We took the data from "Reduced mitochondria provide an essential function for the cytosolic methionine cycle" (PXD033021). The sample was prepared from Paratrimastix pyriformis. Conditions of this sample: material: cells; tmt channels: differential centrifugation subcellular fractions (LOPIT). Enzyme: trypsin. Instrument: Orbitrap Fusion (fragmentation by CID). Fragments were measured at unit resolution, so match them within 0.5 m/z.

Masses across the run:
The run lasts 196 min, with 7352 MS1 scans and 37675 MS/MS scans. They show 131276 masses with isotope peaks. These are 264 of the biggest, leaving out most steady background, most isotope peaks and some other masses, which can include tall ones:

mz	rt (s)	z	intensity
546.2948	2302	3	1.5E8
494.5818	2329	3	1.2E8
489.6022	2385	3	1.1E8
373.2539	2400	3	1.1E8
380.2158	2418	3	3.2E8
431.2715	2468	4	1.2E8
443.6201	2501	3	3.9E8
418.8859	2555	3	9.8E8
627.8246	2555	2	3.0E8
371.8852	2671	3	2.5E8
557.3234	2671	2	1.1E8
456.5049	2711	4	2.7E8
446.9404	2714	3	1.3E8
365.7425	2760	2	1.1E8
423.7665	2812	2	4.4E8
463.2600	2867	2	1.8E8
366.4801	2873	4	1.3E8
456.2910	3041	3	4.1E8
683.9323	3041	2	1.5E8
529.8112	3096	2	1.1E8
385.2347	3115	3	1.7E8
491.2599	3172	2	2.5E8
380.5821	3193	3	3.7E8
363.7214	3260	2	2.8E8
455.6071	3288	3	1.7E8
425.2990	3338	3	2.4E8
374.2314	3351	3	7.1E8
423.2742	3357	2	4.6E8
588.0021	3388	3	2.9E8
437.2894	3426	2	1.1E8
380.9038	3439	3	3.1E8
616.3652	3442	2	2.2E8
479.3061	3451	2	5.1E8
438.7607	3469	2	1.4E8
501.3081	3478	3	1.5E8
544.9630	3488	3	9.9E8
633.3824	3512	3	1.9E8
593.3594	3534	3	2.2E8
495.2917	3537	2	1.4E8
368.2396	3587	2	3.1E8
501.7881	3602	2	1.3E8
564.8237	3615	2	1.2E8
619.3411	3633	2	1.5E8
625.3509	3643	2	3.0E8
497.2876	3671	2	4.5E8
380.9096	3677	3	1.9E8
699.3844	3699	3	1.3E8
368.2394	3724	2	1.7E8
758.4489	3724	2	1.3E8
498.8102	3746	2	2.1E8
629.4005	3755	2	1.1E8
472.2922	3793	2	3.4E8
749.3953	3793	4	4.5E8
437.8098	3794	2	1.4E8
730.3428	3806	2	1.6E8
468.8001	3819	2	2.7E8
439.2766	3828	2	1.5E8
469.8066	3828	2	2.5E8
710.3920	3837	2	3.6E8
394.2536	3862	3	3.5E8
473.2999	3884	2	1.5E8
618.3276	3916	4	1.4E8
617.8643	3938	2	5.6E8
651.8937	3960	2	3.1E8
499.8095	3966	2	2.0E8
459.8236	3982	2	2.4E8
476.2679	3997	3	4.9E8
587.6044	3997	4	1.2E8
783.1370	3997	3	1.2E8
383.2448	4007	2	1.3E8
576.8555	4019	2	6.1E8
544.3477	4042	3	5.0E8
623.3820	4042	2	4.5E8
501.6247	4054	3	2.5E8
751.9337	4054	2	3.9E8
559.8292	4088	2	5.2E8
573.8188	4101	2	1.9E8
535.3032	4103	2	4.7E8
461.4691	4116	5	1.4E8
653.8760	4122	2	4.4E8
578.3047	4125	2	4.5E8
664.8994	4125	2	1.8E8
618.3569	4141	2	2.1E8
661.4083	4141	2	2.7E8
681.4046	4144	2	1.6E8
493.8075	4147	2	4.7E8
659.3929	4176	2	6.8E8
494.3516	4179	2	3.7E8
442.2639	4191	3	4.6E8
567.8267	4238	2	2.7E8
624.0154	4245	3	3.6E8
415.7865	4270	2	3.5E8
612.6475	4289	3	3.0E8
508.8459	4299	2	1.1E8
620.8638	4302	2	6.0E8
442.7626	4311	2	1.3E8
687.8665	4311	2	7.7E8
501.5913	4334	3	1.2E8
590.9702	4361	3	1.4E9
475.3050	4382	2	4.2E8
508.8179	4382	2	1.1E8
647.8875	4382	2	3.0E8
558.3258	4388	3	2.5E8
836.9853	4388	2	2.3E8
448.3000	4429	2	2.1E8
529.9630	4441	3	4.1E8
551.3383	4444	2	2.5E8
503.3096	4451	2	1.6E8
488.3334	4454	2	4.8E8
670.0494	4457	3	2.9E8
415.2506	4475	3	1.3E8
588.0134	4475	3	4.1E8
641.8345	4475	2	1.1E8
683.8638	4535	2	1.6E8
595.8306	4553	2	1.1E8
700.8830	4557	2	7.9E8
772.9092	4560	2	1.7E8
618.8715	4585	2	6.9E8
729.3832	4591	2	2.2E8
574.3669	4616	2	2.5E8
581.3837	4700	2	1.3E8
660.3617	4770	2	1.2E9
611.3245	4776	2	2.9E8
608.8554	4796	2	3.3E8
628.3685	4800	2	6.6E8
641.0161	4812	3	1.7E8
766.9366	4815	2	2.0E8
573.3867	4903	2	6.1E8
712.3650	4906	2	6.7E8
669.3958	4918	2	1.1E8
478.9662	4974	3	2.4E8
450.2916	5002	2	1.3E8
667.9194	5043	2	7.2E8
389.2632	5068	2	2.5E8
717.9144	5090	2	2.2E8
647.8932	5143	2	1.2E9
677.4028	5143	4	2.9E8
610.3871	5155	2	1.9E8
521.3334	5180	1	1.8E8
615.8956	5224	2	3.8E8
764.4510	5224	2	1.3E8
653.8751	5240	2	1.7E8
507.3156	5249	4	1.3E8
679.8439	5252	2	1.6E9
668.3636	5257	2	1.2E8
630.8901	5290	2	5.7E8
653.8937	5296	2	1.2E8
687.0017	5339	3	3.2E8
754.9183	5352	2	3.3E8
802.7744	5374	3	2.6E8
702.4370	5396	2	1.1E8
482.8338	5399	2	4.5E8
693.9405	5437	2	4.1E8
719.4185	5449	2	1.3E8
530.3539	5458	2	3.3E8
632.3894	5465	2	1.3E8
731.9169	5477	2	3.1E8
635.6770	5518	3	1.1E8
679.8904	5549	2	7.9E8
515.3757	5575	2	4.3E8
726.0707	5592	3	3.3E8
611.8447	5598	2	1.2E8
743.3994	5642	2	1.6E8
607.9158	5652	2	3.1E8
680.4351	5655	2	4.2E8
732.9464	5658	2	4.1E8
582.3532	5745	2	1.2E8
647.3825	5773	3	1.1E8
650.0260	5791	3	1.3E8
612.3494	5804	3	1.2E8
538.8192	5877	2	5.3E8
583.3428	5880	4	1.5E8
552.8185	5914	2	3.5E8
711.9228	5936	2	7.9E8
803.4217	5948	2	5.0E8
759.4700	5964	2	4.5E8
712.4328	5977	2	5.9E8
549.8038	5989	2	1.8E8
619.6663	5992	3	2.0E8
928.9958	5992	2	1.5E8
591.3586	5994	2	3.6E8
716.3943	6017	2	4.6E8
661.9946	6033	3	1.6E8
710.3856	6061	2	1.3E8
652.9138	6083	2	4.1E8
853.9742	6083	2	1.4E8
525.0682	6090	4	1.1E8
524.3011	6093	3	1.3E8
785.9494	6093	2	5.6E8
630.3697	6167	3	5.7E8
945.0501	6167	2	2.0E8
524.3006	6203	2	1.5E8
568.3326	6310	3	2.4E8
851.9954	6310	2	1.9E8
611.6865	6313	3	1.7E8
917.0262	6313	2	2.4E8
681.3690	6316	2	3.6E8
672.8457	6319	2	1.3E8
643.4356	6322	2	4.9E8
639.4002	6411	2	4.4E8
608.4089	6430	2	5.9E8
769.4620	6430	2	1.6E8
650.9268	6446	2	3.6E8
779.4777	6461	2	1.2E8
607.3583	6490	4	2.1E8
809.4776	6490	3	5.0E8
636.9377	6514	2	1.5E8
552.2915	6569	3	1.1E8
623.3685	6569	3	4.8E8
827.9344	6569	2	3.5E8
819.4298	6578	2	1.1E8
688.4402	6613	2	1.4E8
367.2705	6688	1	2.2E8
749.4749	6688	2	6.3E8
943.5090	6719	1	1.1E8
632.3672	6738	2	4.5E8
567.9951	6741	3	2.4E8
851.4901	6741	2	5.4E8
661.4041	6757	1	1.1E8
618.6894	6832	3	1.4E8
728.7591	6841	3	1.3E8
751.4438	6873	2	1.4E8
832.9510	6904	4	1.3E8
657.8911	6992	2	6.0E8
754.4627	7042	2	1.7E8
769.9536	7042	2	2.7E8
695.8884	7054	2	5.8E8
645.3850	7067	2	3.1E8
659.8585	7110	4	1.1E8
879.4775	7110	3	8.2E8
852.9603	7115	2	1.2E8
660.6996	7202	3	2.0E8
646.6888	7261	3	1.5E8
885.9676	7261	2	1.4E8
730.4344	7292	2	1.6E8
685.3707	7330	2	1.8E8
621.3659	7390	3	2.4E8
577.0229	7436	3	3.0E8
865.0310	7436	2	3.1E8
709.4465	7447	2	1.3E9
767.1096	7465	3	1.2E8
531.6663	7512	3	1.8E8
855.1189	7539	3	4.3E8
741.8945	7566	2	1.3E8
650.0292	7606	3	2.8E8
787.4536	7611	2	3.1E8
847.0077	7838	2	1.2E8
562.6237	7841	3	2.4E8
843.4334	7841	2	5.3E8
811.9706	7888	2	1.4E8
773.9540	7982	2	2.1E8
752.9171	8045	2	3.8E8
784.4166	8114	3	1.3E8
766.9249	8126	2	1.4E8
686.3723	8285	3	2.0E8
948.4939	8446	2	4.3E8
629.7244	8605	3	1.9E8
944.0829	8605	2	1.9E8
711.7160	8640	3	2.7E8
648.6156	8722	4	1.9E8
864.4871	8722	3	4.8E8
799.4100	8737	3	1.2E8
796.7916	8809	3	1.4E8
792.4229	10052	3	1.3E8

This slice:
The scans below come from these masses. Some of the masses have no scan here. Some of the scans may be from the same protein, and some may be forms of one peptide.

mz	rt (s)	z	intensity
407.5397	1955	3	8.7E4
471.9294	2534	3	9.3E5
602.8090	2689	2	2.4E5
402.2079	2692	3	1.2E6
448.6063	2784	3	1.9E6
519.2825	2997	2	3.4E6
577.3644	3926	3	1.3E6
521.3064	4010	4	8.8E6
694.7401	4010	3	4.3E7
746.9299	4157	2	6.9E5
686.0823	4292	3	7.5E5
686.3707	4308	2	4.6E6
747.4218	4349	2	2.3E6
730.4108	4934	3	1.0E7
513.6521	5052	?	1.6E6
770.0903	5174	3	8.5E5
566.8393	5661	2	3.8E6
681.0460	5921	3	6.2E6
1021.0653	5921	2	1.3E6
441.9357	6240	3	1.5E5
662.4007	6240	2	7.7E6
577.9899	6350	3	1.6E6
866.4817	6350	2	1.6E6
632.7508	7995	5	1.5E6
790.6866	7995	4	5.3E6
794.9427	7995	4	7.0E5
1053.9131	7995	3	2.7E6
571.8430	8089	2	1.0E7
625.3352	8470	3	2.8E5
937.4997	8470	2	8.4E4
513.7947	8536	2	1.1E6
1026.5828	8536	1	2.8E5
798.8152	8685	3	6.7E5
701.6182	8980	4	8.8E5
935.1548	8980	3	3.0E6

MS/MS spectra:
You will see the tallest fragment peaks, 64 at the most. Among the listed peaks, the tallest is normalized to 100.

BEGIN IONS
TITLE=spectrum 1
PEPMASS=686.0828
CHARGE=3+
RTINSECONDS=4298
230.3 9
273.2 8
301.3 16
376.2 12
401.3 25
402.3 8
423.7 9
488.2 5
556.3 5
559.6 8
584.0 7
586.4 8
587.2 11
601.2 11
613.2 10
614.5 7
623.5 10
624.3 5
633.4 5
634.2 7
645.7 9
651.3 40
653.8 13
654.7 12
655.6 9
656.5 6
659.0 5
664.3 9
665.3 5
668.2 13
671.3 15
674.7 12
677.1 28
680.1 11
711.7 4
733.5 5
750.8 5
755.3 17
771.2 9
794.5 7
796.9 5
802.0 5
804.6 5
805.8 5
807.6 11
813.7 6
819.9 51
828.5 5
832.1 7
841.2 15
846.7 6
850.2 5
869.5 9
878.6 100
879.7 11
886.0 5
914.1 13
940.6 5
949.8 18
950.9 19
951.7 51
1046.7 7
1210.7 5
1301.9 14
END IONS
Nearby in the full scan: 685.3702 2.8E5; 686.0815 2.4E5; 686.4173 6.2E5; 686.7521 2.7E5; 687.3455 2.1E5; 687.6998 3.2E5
Best hit: (tmt)-APASGAAPSAAELK(tmt)K(tmt) (prob. 99%)
From: Nascent polypeptide-associated complex subunit alpha (PAPYR_5623, A0ABQ8UHE0)
Fragment ions:
* 878.6 = y14++
* 651.3 = y8++
* 755.3 = b7
* 301.3 = b1
* 841.2 = b14++
* 1301.9 = y8
* 376.2 = y1
* 680.1 = precursor-H2O+++
* 613.2 = b5
* 869.5 = y14-H2O++
* 559.6 = y6++
* 586.4 = y14+++
* 273.2 = a1
* 794.5 = y12++
* 1046.7 = y5
* 832.1 = b14-H2O++
* 846.7 = y3
* 733.5 = y2
* 1210.7 = b12
* 556.3 = b4

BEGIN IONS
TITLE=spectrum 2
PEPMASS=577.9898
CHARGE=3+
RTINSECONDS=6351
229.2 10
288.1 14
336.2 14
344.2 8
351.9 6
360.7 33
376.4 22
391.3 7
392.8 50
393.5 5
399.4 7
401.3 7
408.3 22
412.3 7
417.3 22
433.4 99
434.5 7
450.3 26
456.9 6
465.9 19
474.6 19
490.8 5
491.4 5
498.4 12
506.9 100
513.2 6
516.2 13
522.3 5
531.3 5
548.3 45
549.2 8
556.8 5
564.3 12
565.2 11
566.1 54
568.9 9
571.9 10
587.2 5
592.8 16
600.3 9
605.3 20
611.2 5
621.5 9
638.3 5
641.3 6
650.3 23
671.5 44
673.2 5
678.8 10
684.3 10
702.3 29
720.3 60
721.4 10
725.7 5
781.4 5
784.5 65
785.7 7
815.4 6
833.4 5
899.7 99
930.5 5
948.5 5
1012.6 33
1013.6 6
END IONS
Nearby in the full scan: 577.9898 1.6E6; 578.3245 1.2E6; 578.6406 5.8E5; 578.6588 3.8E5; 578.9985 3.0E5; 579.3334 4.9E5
Best hit: (tmt)-LQEAIDLN(deam)GDGK(tmt) (prob. 90%)
From: EF-hand domain-containing protein (PAPYR_11849, A0ABQ8U2Y1)
Fragment ions:
* 506.9 = b7++
* 433.4 = y2
* 899.7 = b6
* 784.5 = b5
* 720.3 = y5
* 392.8 = b5++
* 548.3 = y3
* 671.5 = b4
* 360.7 = y5++
* 1012.6 = b7
* 702.3 = y5-H2O
* 450.3 = b6++
* 650.3 = b10++
* 417.3 = y6++
* 408.3 = y6-H2O++
* 376.4 = y1
* 605.3 = y4
* 474.6 = y7++
* 465.9 = y7-H2O++
* 592.8 = b9++
* 564.3 = b8++
* 678.8 = b11++
* 721.4 = y5 isotope
* 600.3 = b3
* 549.2 = y3 isotope
* 434.5 = y2 isotope
* 785.7 = b5 isotope
* 1013.6 = b7 isotope
* 833.4 = y6
* 930.5 = y7-H2O
* 948.5 = y7

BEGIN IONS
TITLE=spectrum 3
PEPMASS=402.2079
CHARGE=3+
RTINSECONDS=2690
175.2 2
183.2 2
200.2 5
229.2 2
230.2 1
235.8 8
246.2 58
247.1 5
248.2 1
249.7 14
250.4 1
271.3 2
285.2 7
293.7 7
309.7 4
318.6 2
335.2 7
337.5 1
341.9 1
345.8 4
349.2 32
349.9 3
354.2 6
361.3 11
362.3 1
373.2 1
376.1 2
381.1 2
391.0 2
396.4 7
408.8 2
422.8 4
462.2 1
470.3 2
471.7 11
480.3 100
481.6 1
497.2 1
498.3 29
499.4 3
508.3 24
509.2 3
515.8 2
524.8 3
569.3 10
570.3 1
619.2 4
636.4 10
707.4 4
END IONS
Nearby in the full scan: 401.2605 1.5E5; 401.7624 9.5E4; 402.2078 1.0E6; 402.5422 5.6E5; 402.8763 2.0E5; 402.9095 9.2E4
Best hit: (tmt)-MHAQFDAR (prob. 99%)
From: Pyrophosphate--fructose 6-phosphate 1-phosphotransferase (PAPYR_9092, A0ABQ8UDD2)
Fragment ions:
* 480.3 = b6++
* 246.2 = y2
* 349.2 = b4++
* 498.3 = b2
* 508.3 = y4
* 249.7 = b2++
* 361.3 = y3 or b1
* 569.3 = b3
* 636.4 = y5
* 285.2 = b3++
* 354.2 = y6++
* 707.4 = y6
* 509.2 = y4 isotope
* 499.4 = b2 isotope
* 175.2 = y1
* 515.8 = b7++
* 470.3 = a2
* 570.3 = b3 isotope

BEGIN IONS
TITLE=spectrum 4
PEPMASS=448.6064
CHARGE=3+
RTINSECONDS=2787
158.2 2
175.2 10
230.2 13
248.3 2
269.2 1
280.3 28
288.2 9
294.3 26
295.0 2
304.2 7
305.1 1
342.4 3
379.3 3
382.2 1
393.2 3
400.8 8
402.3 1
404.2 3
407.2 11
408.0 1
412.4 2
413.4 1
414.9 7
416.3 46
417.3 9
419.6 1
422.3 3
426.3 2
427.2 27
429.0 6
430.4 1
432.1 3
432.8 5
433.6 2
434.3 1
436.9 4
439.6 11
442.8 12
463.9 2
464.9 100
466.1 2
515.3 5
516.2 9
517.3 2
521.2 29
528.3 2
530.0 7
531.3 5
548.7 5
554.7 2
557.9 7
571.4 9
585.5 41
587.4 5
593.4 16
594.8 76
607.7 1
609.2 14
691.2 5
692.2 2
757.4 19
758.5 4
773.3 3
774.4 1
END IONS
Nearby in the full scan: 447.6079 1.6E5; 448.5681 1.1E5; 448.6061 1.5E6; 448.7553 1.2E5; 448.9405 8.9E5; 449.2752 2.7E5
Best hit: (tmt)-K(tmt)PEDLQR (prob. 85%)
From: Pyrophosphate--fructose 6-phosphate 1-phosphotransferase (PAPYR_9092, A0ABQ8UDD2)
Fragment ions:
* 464.9 = b4++
* 416.3 = y3
* 585.5 = b6++
* 521.2 = b5++
* 294.3 = b1++
* 757.4 = y6
* 442.8 = precursor-H2O+++
* 407.2 = b3++
* 175.2 = y1
* 417.3 = y3 isotope
* 531.3 = y4
* 587.4 = b1
* 758.5 = y6 isotope
* 379.3 = y6++

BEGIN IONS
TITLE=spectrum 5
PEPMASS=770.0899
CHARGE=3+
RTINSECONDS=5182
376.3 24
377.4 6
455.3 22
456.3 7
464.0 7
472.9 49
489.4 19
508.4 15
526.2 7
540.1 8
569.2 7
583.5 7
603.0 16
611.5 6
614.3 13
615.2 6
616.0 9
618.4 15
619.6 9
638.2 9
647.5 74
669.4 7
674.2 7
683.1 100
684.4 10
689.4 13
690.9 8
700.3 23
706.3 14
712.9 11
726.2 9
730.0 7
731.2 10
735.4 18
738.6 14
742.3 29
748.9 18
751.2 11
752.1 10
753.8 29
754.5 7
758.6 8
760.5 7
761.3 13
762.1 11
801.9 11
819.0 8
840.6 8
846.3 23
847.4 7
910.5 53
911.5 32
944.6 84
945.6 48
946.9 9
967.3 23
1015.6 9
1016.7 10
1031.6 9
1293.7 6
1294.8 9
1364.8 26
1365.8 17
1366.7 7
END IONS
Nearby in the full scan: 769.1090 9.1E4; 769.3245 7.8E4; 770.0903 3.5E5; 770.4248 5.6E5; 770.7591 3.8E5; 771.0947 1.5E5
Best hit: (tmt)-EPSAPGAAPASGAAPSAAELK(tmt) (prob. 99%)
From: Nascent polypeptide-associated complex subunit alpha (PAPYR_5623, A0ABQ8UHE0)
Fragment ions:
* 683.1 = b14++
* 944.6 = y7
* 647.5 = b13++
* 910.5 = b8 or b19++
* 472.9 = y7++
* 945.6 = y7 isotope
* 1364.8 = b14
* 376.3 = y1
* 967.3 = b20++
* 846.3 = b18++
* 700.3 = y13++
* 489.4 = y2
* 735.4 = y14++
* 1365.8 = b14 isotope
* 603.0 = b12-H2O++
* 618.4 = y3
* 508.4 = y8++
* 614.3 = b4
* 689.4 = y4
* 616.0 = y11++
* 1015.6 = y8
* 540.1 = b10++
* 690.9 = y13-H2O++
* 583.5 = b11++
* 760.5 = y5
* 615.2 = b4 isotope
* 1293.7 = b13
* 377.4 = y1 isotope

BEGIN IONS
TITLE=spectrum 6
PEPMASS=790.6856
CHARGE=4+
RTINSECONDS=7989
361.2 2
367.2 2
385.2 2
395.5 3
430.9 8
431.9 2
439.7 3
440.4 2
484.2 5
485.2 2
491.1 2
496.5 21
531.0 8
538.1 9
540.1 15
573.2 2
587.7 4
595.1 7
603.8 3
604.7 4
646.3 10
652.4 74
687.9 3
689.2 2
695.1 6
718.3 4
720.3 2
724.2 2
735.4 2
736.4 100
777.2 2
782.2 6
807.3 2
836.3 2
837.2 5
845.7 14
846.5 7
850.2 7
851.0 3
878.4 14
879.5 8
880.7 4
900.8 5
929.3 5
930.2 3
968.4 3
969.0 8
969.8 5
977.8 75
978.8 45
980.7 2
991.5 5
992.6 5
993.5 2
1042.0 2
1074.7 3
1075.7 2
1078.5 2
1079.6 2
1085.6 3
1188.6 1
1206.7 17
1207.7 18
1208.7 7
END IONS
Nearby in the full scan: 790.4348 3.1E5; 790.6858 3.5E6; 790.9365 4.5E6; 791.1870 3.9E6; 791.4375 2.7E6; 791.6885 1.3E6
Best hit: (tmt)-MPDFSALSQPGTEVPSLVPDEK(tmt)K(tmt) (prob. 99%)
From: Nascent polypeptide-associated complex subunit alpha (PAPYR_5623, A0ABQ8UHE0)
Fragment ions:
* 736.4 = y9++
* 977.8 = y14++ or y4
* 652.4 = y14+++ or b10++
* 496.5 = b7++
* 1206.7 = b9
* 540.1 = b8++
* 845.7 = b14++ or y3-NH3
* 878.4 = b6
* 646.3 = y14-H2O+++
* 538.1 = y5++
* 969.0 = y14-H2O++ or y14-NH3++
* 879.5 = b6 isotope
* 850.2 = y11++
* 991.5 = b7
* 900.8 = y12++
* 1074.7 = y5
* 807.3 = b5
* 1078.5 = b8
* 1075.7 = y5 isotope
* 573.2 = b3
* 361.2 = b1
* 1079.6 = b8 isotope

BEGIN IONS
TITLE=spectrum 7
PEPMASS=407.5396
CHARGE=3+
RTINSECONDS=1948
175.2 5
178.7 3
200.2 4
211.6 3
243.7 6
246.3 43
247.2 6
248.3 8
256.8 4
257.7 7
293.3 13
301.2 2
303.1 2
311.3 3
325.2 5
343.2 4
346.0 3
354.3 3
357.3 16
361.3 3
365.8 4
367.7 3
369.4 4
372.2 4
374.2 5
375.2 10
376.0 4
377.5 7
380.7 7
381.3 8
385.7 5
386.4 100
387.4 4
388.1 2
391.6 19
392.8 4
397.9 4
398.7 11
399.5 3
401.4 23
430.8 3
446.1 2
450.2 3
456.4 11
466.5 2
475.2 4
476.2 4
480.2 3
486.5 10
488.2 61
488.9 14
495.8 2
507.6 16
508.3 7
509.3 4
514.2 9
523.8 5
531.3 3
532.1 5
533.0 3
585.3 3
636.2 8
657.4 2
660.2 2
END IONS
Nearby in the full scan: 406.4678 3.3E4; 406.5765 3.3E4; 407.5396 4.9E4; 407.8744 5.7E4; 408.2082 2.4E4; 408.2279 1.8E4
Relative to scan 3, the neutral mass is about 16.00 Da heavier. Shared peaks include scan 3's y1 and y2. Shifted by that mass, divided by the ion's charge: scan 3's b2 to 514.2, b3 to 585.3, b3++ to 293.3, b4++ to 357.3, b6++ to 488.2.
Best hit: (tmt)-M(ox)HAQFDAR (prob. 99%)
From: Pyrophosphate--fructose 6-phosphate 1-phosphotransferase (PAPYR_9092, A0ABQ8UDD2)
Fragment ions:
* 488.2 = b6++
* 246.3 = y2
* 357.3 = b4++
* 293.3 = b3++
* 514.2 = b2
* 175.2 = y1
* 585.3 = b3
* 361.3 = y3

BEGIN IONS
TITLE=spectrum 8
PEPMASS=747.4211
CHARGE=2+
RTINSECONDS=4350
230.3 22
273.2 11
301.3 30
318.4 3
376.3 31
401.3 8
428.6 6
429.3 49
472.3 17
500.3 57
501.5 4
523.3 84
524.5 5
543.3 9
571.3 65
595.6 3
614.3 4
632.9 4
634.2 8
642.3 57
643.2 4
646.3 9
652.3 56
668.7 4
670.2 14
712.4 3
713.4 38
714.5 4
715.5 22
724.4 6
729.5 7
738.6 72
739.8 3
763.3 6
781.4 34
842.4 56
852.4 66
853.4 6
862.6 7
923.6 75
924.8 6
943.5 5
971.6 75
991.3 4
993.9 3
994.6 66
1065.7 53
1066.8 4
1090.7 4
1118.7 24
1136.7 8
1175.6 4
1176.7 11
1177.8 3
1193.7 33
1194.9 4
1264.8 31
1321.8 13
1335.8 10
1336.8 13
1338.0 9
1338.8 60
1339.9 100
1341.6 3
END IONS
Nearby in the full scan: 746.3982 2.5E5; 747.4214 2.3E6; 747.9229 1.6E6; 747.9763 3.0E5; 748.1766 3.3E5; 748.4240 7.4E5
Best hit: (tmt)-AQAAAAEQ(deam)FK(tmt) (prob. 99%)
From: Nascent polypeptide-associated complex subunit alpha (PAPYR_5623, A0ABQ8UHE0)
Fragment ions:
* 523.3 = y2
* 923.6 = y6
* 971.6 = b8
* 738.6 = precursor-H2O++
* 852.4 = y5
* 994.6 = y7
* 571.3 = b4
* 500.3 = b3
* 642.3 = b5
* 842.4 = b7
* 652.3 = y3
* 1065.7 = y8
* 429.3 = b2
* 713.4 = b6
* 781.4 = y4
* 1193.7 = y9
* 376.3 = y1
* 301.3 = b1
* 1118.7 = b9
* 472.3 = a3
* 273.2 = a1
* 1176.7 = y9-NH3
* 543.3 = a4
* 634.2 = y3-H2O
* 401.3 = a2
* 763.3 = y4-H2O
* 853.4 = y5 isotope
* 524.5 = y2 isotope
* 943.5 = a8
* 501.5 = b3 isotope
* 1090.7 = a9
* 714.5 = b6 isotope
* 643.2 = b5 isotope
* 1175.6 = y9-H2O
* 1066.8 = y8 isotope
* 1194.9 = y9 isotope
* 1177.8 = y9-NH3 isotope

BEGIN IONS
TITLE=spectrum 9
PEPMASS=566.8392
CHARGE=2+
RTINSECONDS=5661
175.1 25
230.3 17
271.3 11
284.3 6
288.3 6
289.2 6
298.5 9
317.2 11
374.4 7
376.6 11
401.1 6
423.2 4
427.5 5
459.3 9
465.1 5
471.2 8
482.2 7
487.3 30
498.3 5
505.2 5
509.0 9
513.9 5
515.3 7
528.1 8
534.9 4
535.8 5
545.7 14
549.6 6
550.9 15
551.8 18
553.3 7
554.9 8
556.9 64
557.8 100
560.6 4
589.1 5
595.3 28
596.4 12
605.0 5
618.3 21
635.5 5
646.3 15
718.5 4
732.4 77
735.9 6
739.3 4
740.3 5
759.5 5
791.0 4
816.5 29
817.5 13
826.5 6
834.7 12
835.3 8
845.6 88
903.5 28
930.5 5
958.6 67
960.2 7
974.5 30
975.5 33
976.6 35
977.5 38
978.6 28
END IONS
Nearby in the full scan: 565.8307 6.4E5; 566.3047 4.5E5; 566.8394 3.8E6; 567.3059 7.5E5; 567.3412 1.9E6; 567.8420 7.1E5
Best hit: (tmt)-SGIMNIIR (prob. 99%)
From: EF-hand domain-containing protein (PAPYR_11849, A0ABQ8U2Y1)
Fragment ions:
* 557.8 = precursor-H2O++
* 845.6 = b6
* 732.4 = b5
* 958.6 = b7
* 487.3 = b3
* 816.5 = y7
* 175.1 = y1
* 618.3 = b4
* 646.3 = y5
* 817.5 = y7 isotope
* 317.2 = b1
* 459.3 = a3
* 515.3 = y4
* 401.1 = y3
* 289.2 = a1
* 288.3 = y2
* 498.3 = y4-NH3
* 759.5 = y6

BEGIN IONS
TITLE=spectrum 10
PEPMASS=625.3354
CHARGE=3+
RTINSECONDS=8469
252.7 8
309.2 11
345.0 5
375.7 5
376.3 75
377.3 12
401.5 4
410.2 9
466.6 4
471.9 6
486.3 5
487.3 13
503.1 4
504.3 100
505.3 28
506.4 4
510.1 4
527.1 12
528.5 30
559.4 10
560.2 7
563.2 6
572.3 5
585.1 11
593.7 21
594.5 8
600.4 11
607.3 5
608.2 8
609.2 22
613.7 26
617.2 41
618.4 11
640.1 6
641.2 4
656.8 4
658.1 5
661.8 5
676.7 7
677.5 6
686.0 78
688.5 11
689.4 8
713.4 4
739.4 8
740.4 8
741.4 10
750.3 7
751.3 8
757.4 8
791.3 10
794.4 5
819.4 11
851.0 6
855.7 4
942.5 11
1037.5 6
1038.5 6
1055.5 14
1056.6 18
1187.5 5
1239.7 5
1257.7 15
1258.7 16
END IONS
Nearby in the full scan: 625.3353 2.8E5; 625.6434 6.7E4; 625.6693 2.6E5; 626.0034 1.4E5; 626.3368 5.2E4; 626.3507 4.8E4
Best hit: ENEGDLVNAIMALQK(tmt) (prob. 99%)
From: Nascent polypeptide-associated complex subunit alpha (PAPYR_5623, A0ABQ8UHE0)
Fragment ions:
* 504.3 = y2
* 686.0 = b13++
* 376.3 = y1
* 528.5 = b10++
* 505.3 = y2 isotope
* 609.2 = y9++
* 593.7 = b11++
* 1257.7 = b12
* 1055.5 = b10
* 487.3 = y2-NH3
* 377.3 = y1 isotope
* 819.4 = y5
* 688.5 = y4
* 600.4 = y3-NH3 or y9-NH3++
* 309.2 = y3++
* 942.5 = b9
* 559.4 = y8++
* 410.2 = y5++
* 739.4 = b7-H2O
* 751.3 = y12++
* 757.4 = b7
* 252.7 = y2++
* 1037.5 = b10-H2O
* 471.9 = b9++
* 486.3 = y2-H2O

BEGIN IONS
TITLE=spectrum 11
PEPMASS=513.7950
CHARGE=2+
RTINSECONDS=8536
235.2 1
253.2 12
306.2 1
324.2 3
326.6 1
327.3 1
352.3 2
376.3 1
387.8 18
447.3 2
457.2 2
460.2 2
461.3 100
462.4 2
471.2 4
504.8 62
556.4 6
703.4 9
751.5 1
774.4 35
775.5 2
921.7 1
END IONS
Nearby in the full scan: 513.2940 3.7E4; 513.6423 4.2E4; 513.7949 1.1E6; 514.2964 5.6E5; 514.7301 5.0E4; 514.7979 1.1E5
Best hit: (tmt)-NIVFAFS (prob. 99%)
From: Nascent polypeptide-associated complex subunit alpha (PAPYR_5623, A0ABQ8UHE0)
Fragment ions:
* 504.8 = precursor-H2O++
* 774.4 = b5
* 253.2 = y2
* 703.4 = b4
* 556.4 = b3
* 471.2 = y4
* 324.2 = y3
* 775.5 = b5 isotope
* 921.7 = b6

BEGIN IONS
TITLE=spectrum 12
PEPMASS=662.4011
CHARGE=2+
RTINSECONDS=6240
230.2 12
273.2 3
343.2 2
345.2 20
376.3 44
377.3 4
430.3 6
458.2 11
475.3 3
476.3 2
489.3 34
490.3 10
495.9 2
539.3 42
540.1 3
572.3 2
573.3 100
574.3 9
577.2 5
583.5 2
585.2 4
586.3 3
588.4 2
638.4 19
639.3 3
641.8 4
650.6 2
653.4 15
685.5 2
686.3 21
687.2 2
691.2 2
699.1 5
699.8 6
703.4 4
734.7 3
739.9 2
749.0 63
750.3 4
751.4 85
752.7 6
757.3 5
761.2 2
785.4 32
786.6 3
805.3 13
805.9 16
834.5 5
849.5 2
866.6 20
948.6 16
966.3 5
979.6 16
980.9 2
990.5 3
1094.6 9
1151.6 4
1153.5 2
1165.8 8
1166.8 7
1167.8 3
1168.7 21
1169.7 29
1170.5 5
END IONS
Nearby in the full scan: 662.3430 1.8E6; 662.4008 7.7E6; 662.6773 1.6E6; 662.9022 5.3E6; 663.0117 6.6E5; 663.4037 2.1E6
Best hit: (tmt)-DLDLVYK(tmt) (prob. 99%)
From: Bud site selection protein 20 (PAPYR_6102, A0ABQ8UG92)
Fragment ions:
* 573.3 = b3
* 751.4 = y4
* 376.3 = y1
* 539.3 = y2
* 785.4 = b5
* 686.3 = b4
* 866.6 = y5
* 345.2 = b1
* 638.4 = y3
* 979.6 = y6
* 948.6 = b6
* 653.4 = precursor-H2O++
* 458.2 = b2
* 574.3 = b3 isotope
* 430.3 = a2
* 377.3 = y1 isotope
* 540.1 = y2 isotope
* 786.6 = b5 isotope
* 639.3 = y3 isotope
* 849.5 = y5-NH3
* 687.2 = b4 isotope

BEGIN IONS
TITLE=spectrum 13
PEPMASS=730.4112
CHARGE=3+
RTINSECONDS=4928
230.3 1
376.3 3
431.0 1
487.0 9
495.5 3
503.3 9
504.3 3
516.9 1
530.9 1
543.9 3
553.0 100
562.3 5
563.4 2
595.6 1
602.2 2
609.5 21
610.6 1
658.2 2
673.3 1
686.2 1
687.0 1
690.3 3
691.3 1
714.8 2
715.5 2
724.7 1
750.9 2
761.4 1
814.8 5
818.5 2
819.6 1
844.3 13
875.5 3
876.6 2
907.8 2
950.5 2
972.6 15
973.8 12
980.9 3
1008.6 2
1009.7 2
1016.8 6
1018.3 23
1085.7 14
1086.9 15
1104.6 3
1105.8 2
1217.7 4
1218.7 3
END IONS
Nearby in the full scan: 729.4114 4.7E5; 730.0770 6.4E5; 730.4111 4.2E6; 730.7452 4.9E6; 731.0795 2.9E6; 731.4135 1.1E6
Best hit: (tmt)-GTDK(tmt)EDIPGGAQWK(tmt) (prob. 99%)
From: Bud site selection protein 20 (PAPYR_6102, A0ABQ8UG92)
Fragment ions:
* 553.0 = b6++
* 609.5 = b7++
* 972.6 = y7
* 1085.7 = y8
* 844.3 = y11++
* 973.8 = y7 isotope
* 487.0 = y7++
* 503.3 = b3
* 814.8 = b12++
* 562.3 = y2
* 1217.7 = b7
* 376.3 = y1
* 495.5 = b5++
* 875.5 = y6
* 1218.7 = b7 isotope
* 504.3 = b3 isotope
* 1104.6 = b6
* 690.3 = y3
* 563.4 = y2 isotope
* 876.6 = y6 isotope
* 658.2 = b8++
* 691.3 = y3 isotope

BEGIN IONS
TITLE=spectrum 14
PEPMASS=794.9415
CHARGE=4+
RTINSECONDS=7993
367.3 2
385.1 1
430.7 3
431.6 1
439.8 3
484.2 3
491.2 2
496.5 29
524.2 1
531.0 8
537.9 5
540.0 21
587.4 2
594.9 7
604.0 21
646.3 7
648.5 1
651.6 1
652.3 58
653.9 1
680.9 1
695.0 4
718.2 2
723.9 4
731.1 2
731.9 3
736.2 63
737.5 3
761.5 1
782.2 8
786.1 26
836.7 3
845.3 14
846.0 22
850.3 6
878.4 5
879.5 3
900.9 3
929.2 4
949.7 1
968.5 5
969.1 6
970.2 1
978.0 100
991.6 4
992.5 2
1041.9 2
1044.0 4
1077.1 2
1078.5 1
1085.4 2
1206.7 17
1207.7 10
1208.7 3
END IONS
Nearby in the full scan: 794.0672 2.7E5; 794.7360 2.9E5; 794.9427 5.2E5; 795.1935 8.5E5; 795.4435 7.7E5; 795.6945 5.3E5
Best hit: (tmt)-MPDFSALSQP(ox)GTEVPSLVPDEK(tmt)K(tmt) via the M+1 peak (prob. 85%)
From: Nascent polypeptide-associated complex subunit alpha (PAPYR_5623, A0ABQ8UHE0)
Fragment ions:
* 978.0 = y4
* 736.2 = y9++
* 496.5 = b7++
* 604.0 = b9++
* 540.0 = b8++
* 1206.7 = b9
* 1207.7 = b9 isotope
* 878.4 = b6
* 537.9 = y5++
* 991.6 = b7
* 929.2 = y13++
* 879.5 = b6 isotope
* 587.4 = y6++
* 992.5 = b7 isotope

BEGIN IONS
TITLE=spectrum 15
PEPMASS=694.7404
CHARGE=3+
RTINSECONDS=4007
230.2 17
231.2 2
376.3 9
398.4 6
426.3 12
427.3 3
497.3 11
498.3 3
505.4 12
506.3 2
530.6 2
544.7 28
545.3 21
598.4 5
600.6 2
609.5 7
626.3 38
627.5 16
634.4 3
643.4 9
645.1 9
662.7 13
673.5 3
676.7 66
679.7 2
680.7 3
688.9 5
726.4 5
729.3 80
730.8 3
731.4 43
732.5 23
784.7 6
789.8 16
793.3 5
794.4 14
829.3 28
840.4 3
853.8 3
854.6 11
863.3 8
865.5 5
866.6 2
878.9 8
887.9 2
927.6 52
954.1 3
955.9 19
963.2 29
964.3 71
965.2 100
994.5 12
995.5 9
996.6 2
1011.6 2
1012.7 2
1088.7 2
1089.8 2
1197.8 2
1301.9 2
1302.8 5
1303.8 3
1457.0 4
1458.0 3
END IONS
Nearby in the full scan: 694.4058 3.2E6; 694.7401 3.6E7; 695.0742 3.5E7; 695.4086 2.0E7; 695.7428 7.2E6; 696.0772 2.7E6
Best hit: (tmt)-PVAEPAAEK(tmt)PEEK(tmt) (prob. 99%)
From: Nascent polypeptide-associated complex subunit alpha (PAPYR_5623, A0ABQ8UHE0)
Fragment ions:
* 729.3 = y9++
* 676.7 = b9++
* 731.4 = y4
* 626.3 = b4
* 829.3 = y11++
* 544.7 = y5++
* 732.5 = y4 isotope
* 789.8 = b11++
* 627.5 = b4 isotope
* 794.4 = b6
* 994.5 = b8
* 426.3 = b2
* 505.4 = y2
* 497.3 = b3
* 376.3 = y1
* 645.1 = y7++
* 995.5 = b8 isotope
* 878.9 = y12++
* 609.5 = y6++
* 598.4 = a4
* 865.5 = b7
* 498.3 = b3 isotope
* 427.3 = b2 isotope
* 634.4 = y3
* 680.7 = y8++
* 1088.7 = y5
* 866.6 = b7 isotope
* 506.3 = y2 isotope
* 1089.8 = y5 isotope

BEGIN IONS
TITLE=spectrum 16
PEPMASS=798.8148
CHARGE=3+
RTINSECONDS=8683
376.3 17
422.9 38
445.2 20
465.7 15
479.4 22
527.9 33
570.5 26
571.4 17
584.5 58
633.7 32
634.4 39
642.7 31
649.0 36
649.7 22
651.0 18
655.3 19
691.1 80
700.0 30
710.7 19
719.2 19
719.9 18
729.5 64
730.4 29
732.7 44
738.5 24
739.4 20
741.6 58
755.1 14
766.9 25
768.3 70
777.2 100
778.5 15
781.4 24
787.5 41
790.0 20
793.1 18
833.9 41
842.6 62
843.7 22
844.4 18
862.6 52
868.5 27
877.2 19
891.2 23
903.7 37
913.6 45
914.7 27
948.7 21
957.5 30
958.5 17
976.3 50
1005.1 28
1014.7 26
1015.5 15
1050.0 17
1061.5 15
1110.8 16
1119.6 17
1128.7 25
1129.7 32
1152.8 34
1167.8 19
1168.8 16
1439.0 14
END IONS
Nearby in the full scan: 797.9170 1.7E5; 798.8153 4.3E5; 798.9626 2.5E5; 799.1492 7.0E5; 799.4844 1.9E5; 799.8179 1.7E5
Best hit: (tmt)-SLREEIPIVNTALSAAILVR (prob. 99%)
From: EF-hand domain-containing protein (PAPYR_11849, A0ABQ8U2Y1)
Fragment ions:
* 777.2 = b12++
* 691.1 = b10++
* 729.5 = y7
* 842.6 = y8
* 584.5 = b8++
* 741.6 = b11++
* 913.6 = y9
* 732.7 = b11-H2O++
* 833.9 = b13++
* 422.9 = b5++
* 903.7 = b15-H2O++
* 527.9 = b7++
* 642.7 = y6
* 957.5 = b6
* 730.4 = y7 isotope
* 914.7 = y9 isotope
* 1014.7 = y10
* 1128.7 = y11
* 843.7 = y8 isotope
* 479.4 = b6++
* 877.2 = b14++
* 1167.8 = b8
* 793.1 = precursor-H2O+++
* 719.9 = y14++
* 844.4 = b5
* 958.5 = b6 isotope
* 1110.8 = b19++
* 1168.8 = b8 isotope
* 1061.5 = b18++
* 1015.5 = y10 isotope

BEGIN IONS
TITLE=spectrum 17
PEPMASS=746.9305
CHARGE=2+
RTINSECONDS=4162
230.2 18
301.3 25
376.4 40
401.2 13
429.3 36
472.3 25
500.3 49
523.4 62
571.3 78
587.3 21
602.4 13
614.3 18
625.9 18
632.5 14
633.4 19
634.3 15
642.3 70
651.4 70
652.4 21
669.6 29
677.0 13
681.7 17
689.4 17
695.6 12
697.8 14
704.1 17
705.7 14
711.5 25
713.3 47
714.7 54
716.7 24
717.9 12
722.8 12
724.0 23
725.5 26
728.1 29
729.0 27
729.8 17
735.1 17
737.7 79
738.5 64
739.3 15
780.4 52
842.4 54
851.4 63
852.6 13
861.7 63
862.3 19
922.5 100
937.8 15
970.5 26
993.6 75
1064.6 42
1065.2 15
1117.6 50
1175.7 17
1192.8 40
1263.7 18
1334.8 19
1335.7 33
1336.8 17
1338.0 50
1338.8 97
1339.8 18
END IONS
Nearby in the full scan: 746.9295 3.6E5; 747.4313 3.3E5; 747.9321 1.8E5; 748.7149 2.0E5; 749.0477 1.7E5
Relative to scan 8, the neutral mass is about 0.98 Da lighter. Shared peaks include that scan's b2, b3, b4, b5, b6, b7, y1 and y2.
Best hit: (tmt)-AQAAAAEQFK(tmt) (prob. 99%)
From: Nascent polypeptide-associated complex subunit alpha (PAPYR_5623, A0ABQ8UHE0)
Fragment ions:
* 922.5 = y6
* 737.7 = precursor-H2O++
* 571.3 = b4
* 993.6 = y7
* 642.3 = b5
* 651.4 = y3
* 851.4 = y5
* 523.4 = y2
* 842.4 = b7
* 780.4 = y4
* 1117.6 = b9
* 500.3 = b3
* 713.3 = b6
* 1064.6 = y8
* 1192.8 = y9
* 376.4 = y1
* 429.3 = b2
* 970.5 = b8
* 472.3 = a3
* 301.3 = b1
* 652.4 = y3 isotope
* 633.4 = y3-H2O
* 401.2 = a2
* 852.6 = y5 isotope

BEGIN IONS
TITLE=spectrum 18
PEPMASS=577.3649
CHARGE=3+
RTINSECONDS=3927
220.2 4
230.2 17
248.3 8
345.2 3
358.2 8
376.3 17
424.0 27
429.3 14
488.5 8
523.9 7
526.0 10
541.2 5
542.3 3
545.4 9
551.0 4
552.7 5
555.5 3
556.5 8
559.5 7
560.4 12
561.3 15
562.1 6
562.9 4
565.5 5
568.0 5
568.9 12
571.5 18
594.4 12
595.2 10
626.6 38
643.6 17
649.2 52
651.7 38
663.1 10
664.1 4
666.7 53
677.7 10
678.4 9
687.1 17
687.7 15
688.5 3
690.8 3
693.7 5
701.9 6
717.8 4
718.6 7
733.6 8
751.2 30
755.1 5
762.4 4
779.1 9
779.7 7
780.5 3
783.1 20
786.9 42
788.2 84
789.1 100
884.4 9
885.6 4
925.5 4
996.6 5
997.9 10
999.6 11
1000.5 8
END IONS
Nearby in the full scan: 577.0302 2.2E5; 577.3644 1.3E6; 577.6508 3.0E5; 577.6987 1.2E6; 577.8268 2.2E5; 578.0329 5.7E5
Relative to scan 1, the neutral mass is about 326.15 Da lighter. The peaks in common include scan 1's y1, y2, y6++ and y8++. Shifted by that mass: that scan's b7 to 429.3 (b3 here), b12 to 884.4 (b8 here).
Best hit: (tmt)-GAAPSAAELK(tmt)K(tmt) (prob. 99%)
From: Nascent polypeptide-associated complex subunit alpha (PAPYR_5623, A0ABQ8UHE0)
Fragment ions:
* 651.7 = y8++
* 424.0 = y3++
* 571.5 = precursor-H2O+++
* 687.1 = y9++
* 376.3 = y1
* 429.3 = b3
* 884.4 = b8
* 358.2 = b2
* 733.6 = y2
* 488.5 = y4++
* 523.9 = y5++
* 559.5 = y6++

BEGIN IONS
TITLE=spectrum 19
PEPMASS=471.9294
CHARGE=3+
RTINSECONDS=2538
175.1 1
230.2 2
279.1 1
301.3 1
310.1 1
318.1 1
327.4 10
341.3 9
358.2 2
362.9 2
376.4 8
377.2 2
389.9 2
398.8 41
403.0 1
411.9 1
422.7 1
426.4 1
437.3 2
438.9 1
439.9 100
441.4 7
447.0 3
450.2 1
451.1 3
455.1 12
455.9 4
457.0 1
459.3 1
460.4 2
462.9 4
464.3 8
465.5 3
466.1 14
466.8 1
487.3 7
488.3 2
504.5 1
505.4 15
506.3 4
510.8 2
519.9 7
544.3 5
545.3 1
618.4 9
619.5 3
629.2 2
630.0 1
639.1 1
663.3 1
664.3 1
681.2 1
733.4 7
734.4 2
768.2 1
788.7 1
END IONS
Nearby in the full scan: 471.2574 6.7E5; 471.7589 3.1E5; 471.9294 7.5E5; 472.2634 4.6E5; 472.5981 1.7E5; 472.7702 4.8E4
Best hit: (tmt)-QEGHDLEK(tmt) (prob. 99%)
From: EF-hand domain-containing protein (PAPYR_11849, A0ABQ8U2Y1)
Fragment ions:
* 398.8 = b5++
* 505.4 = y2
* 466.1 = precursor-H2O+++
* 455.1 = b6++ or y6-H2O++
* 618.4 = y3
* 341.3 = b4++
* 376.4 = y1
* 464.3 = y6++
* 733.4 = y4
* 544.3 = b3
* 506.3 = y2 isotope
* 619.5 = y3 isotope
* 389.9 = b5-H2O++
* 734.4 = y4 isotope
* 377.2 = y1 isotope
* 545.3 = b3 isotope

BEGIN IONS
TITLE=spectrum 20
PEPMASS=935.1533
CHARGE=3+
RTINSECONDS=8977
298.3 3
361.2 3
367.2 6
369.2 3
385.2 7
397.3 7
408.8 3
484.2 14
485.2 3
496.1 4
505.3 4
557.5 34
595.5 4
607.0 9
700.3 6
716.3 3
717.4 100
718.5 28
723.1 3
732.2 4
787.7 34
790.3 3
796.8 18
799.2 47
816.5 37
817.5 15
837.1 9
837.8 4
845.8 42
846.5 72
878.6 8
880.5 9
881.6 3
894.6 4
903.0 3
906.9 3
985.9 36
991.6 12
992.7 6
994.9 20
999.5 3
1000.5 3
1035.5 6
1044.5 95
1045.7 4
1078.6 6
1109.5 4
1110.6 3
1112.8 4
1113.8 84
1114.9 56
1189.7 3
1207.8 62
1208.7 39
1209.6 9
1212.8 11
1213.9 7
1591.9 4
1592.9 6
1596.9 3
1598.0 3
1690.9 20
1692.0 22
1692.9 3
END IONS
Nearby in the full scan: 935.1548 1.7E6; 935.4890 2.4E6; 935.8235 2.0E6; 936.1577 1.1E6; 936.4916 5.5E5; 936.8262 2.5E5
Against scan 6, the neutral mass is about 356.28 Da lighter. The peaks in common include scan 6's b1, b6, b7 and b8.
Best hit: (tmt)-MPDFSALSQ(deam)PGTEVPSLVPDEK(tmt) (prob. 90%)
From: Nascent polypeptide-associated complex subunit alpha (PAPYR_5623, A0ABQ8UHE0)
Fragment ions:
* 717.4 = y4
* 1044.5 = b18++
* 1113.8 = y8
* 1207.8 = b9
* 1114.9 = y8 isotope
* 799.2 = y13++
* 845.8 = b14++
* 1208.7 = b9 isotope
* 816.5 = y5
* 985.9 = b17-H2O++
* 557.5 = y8++
* 787.7 = b13-H2O++
* 718.5 = y4 isotope
* 1692.0 = b14 isotope
* 994.9 = b17++
* 1690.9 = b14
* 796.8 = b13++
* 817.5 = y5 isotope
* 991.6 = b7
* 1212.8 = y9
* 837.1 = b14-H2O++
* 607.0 = y9++
* 878.6 = b6
* 1213.9 = y9 isotope
* 992.7 = b7 isotope
* 1078.6 = b8
* 1591.9 = b13
* 505.3 = y2
* 732.2 = b12++
* 894.6 = b15++
* 723.1 = b12-H2O++
* 408.8 = y5++
* 1189.7 = b9-H2O
* 361.2 = b1
* 1598.0 = y13 isotope
* 1596.9 = y13

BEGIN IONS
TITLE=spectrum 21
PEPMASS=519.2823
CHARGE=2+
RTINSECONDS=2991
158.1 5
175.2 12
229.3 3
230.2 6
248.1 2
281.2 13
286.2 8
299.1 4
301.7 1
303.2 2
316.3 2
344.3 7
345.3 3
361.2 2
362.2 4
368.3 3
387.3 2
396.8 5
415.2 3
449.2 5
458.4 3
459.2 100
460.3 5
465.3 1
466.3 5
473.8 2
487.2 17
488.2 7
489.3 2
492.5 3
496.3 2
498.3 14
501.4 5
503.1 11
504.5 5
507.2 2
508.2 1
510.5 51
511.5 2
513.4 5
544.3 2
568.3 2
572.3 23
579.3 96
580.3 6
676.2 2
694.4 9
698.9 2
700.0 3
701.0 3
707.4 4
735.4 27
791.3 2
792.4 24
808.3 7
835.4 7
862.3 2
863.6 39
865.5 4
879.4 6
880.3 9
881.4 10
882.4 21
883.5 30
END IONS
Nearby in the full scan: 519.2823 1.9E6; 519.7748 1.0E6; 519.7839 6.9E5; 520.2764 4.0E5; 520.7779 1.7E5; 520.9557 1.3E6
Best hit: (tmt)-NDLYGAR (prob. 99%)
From: Bud site selection protein 20 (PAPYR_6102, A0ABQ8UG92)
Fragment ions:
* 459.2 = b2
* 579.3 = y5
* 510.5 = precursor-H2O++
* 863.6 = b6
* 735.4 = b4
* 792.4 = b5
* 572.3 = b3
* 175.2 = y1
* 694.4 = y6
* 286.2 = y3-NH3
* 344.3 = b1
* 580.3 = y5 isotope
* 460.3 = b2 isotope
* 466.3 = y4
* 449.2 = y4-NH3
* 158.1 = y1-NH3
* 707.4 = a4
* 544.3 = a3
* 303.2 = y3

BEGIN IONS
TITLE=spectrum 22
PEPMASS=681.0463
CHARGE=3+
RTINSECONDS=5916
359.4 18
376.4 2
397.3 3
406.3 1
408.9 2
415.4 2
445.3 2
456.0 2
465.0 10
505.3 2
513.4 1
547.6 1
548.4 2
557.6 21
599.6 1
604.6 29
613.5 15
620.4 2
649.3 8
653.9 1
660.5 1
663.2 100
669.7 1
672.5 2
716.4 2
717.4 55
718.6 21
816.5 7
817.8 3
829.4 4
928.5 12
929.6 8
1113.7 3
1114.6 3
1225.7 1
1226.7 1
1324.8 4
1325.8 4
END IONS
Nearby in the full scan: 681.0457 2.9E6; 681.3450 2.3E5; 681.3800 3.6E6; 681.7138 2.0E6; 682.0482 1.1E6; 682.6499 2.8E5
Against scan 20, this peptide measures about 762.32 Da lighter. Shared peaks include scan 20's y2, y4, y5, y8 and y8++. Moved by the same mass, divided by the ion's charge: scan 20's b9 to 445.3 (b2 here), b13 to 829.4 (b6 here), b14 to 928.5 (b7 here), b14++ to 465.0 (b7++ here), b17++ to 613.5 (b10++ here).
Best hit: (tmt)-SQPGTEVPSLVPDEK(tmt) (prob. 99%)
From: Nascent polypeptide-associated complex subunit alpha (PAPYR_5623, A0ABQ8UHE0)
Fragment ions:
* 663.2 = b11++
* 717.4 = y4
* 604.6 = b10-H2O++
* 718.6 = y4 isotope
* 557.6 = y8++
* 359.4 = y4++ or y1-NH3
* 613.5 = b10++
* 928.5 = b7
* 465.0 = b7++
* 929.6 = y6
* 816.5 = y5
* 1324.8 = b11
* 1325.8 = b11 isotope
* 829.4 = b6
* 1113.7 = y8
* 505.3 = y2
* 620.4 = y3
* 376.4 = y1
* 445.3 = b2
* 1225.7 = b10
* 1226.7 = b10 isotope

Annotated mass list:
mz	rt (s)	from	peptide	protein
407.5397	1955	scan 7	(tmt)-M(ox)HAQFDAR	Pyrophosphate--fructose 6-phosphate 1-phosphotransferase (A0ABQ8UDD2)
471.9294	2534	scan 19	(tmt)-QEGHDLEK(tmt)	EF-hand domain-containing protein (A0ABQ8U2Y1)
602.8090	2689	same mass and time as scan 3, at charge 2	(tmt)-MHAQFDAR	Pyrophosphate--fructose 6-phosphate 1-phosphotransferase (A0ABQ8UDD2)
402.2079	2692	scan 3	(tmt)-MHAQFDAR	Pyrophosphate--fructose 6-phosphate 1-phosphotransferase (A0ABQ8UDD2)
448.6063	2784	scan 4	(tmt)-K(tmt)PEDLQR	Pyrophosphate--fructose 6-phosphate 1-phosphotransferase (A0ABQ8UDD2)
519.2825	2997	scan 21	(tmt)-NDLYGAR	Bud site selection protein 20 (A0ABQ8UG92)
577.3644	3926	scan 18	(tmt)-GAAPSAAELK(tmt)K(tmt)	Nascent polypeptide-associated complex subunit alpha (A0ABQ8UHE0)
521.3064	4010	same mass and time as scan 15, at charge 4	(tmt)-PVAEPAAEK(tmt)PEEK(tmt)	Nascent polypeptide-associated complex subunit alpha (A0ABQ8UHE0)
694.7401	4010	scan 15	(tmt)-PVAEPAAEK(tmt)PEEK(tmt)	Nascent polypeptide-associated complex subunit alpha (A0ABQ8UHE0)
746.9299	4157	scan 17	(tmt)-AQAAAAEQFK(tmt)	Nascent polypeptide-associated complex subunit alpha (A0ABQ8UHE0)
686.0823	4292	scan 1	(tmt)-APASGAAPSAAELK(tmt)K(tmt)	Nascent polypeptide-associated complex subunit alpha (A0ABQ8UHE0)
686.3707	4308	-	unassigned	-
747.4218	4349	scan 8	(tmt)-AQAAAAEQ(deam)FK(tmt)	Nascent polypeptide-associated complex subunit alpha (A0ABQ8UHE0)
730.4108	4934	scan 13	(tmt)-GTDK(tmt)EDIPGGAQWK(tmt)	Bud site selection protein 20 (A0ABQ8UG92)
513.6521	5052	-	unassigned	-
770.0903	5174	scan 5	(tmt)-EPSAPGAAPASGAAPSAAELK(tmt)	Nascent polypeptide-associated complex subunit alpha (A0ABQ8UHE0)
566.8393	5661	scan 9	(tmt)-SGIMNIIR	EF-hand domain-containing protein (A0ABQ8U2Y1)
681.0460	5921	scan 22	(tmt)-SQPGTEVPSLVPDEK(tmt)	Nascent polypeptide-associated complex subunit alpha (A0ABQ8UHE0)
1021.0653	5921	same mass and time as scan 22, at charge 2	(tmt)-SQPGTEVPSLVPDEK(tmt)	Nascent polypeptide-associated complex subunit alpha (A0ABQ8UHE0)
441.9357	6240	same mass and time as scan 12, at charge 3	(tmt)-DLDLVYK(tmt)	Bud site selection protein 20 (A0ABQ8UG92)
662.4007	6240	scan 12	(tmt)-DLDLVYK(tmt)	Bud site selection protein 20 (A0ABQ8UG92)
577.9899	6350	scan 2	(tmt)-LQEAIDLN(deam)GDGK(tmt)	EF-hand domain-containing protein (A0ABQ8U2Y1)
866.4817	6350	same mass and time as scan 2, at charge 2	(tmt)-LQEAIDLN(deam)GDGK(tmt)	EF-hand domain-containing protein (A0ABQ8U2Y1)
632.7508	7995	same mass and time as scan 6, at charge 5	(tmt)-MPDFSALSQPGTEVPSLVPDEK(tmt)K(tmt)	Nascent polypeptide-associated complex subunit alpha (A0ABQ8UHE0)
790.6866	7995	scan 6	(tmt)-MPDFSALSQPGTEVPSLVPDEK(tmt)K(tmt)	Nascent polypeptide-associated complex subunit alpha (A0ABQ8UHE0)
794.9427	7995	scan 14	(tmt)-MPDFSALSQP(ox)GTEVPSLVPDEK(tmt)K(tmt) via the M+1 peak	Nascent polypeptide-associated complex subunit alpha (A0ABQ8UHE0)
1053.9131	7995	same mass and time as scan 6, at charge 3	(tmt)-MPDFSALSQPGTEVPSLVPDEK(tmt)K(tmt)	Nascent polypeptide-associated complex subunit alpha (A0ABQ8UHE0)
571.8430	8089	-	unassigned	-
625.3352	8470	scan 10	ENEGDLVNAIMALQK(tmt)	Nascent polypeptide-associated complex subunit alpha (A0ABQ8UHE0)
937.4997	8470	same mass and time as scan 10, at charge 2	ENEGDLVNAIMALQK(tmt)	Nascent polypeptide-associated complex subunit alpha (A0ABQ8UHE0)
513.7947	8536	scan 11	(tmt)-NIVFAFS	Nascent polypeptide-associated complex subunit alpha (A0ABQ8UHE0)
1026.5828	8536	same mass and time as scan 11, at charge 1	(tmt)-NIVFAFS	Nascent polypeptide-associated complex subunit alpha (A0ABQ8UHE0)
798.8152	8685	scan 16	(tmt)-SLREEIPIVNTALSAAILVR	EF-hand domain-containing protein (A0ABQ8U2Y1)
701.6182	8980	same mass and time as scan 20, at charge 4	(tmt)-MPDFSALSQ(deam)PGTEVPSLVPDEK(tmt)	Nascent polypeptide-associated complex subunit alpha (A0ABQ8UHE0)
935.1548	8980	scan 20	(tmt)-MPDFSALSQ(deam)PGTEVPSLVPDEK(tmt)	Nascent polypeptide-associated complex subunit alpha (A0ABQ8UHE0)

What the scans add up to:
- Scans 1, 5, 6, 8, 10, 11, 14, 15, 17, 18, 20 and 22: 10 peptides of Nascent polypeptide-associated complex subunit alpha (PAPYR_5623, A0ABQ8UHE0). These scans cover residues 7-19, 33-54, 88-94, 122-154 and 199-213 of its 213 residues.
- Scans 2, 9, 16 and 19: 4 peptides of EF-hand domain-containing protein (PAPYR_11849, A0ABQ8U2Y1). These scans cover residues 117-124, 136-155, 229-236 and 263-274 of its 446 residues.
- Scans 3, 4 and 7: 2 peptides of Pyrophosphate--fructose 6-phosphate 1-phosphotransferase (PAPYR_9092, A0ABQ8UDD2). These scans cover residues 103-109 and 456-463 of its 517 residues.
- Scans 12, 13 and 21: 3 peptides of Bud site selection protein 20 (PAPYR_6102, A0ABQ8UG92). These scans cover residues 22-35 and 47-60 of its 129 residues.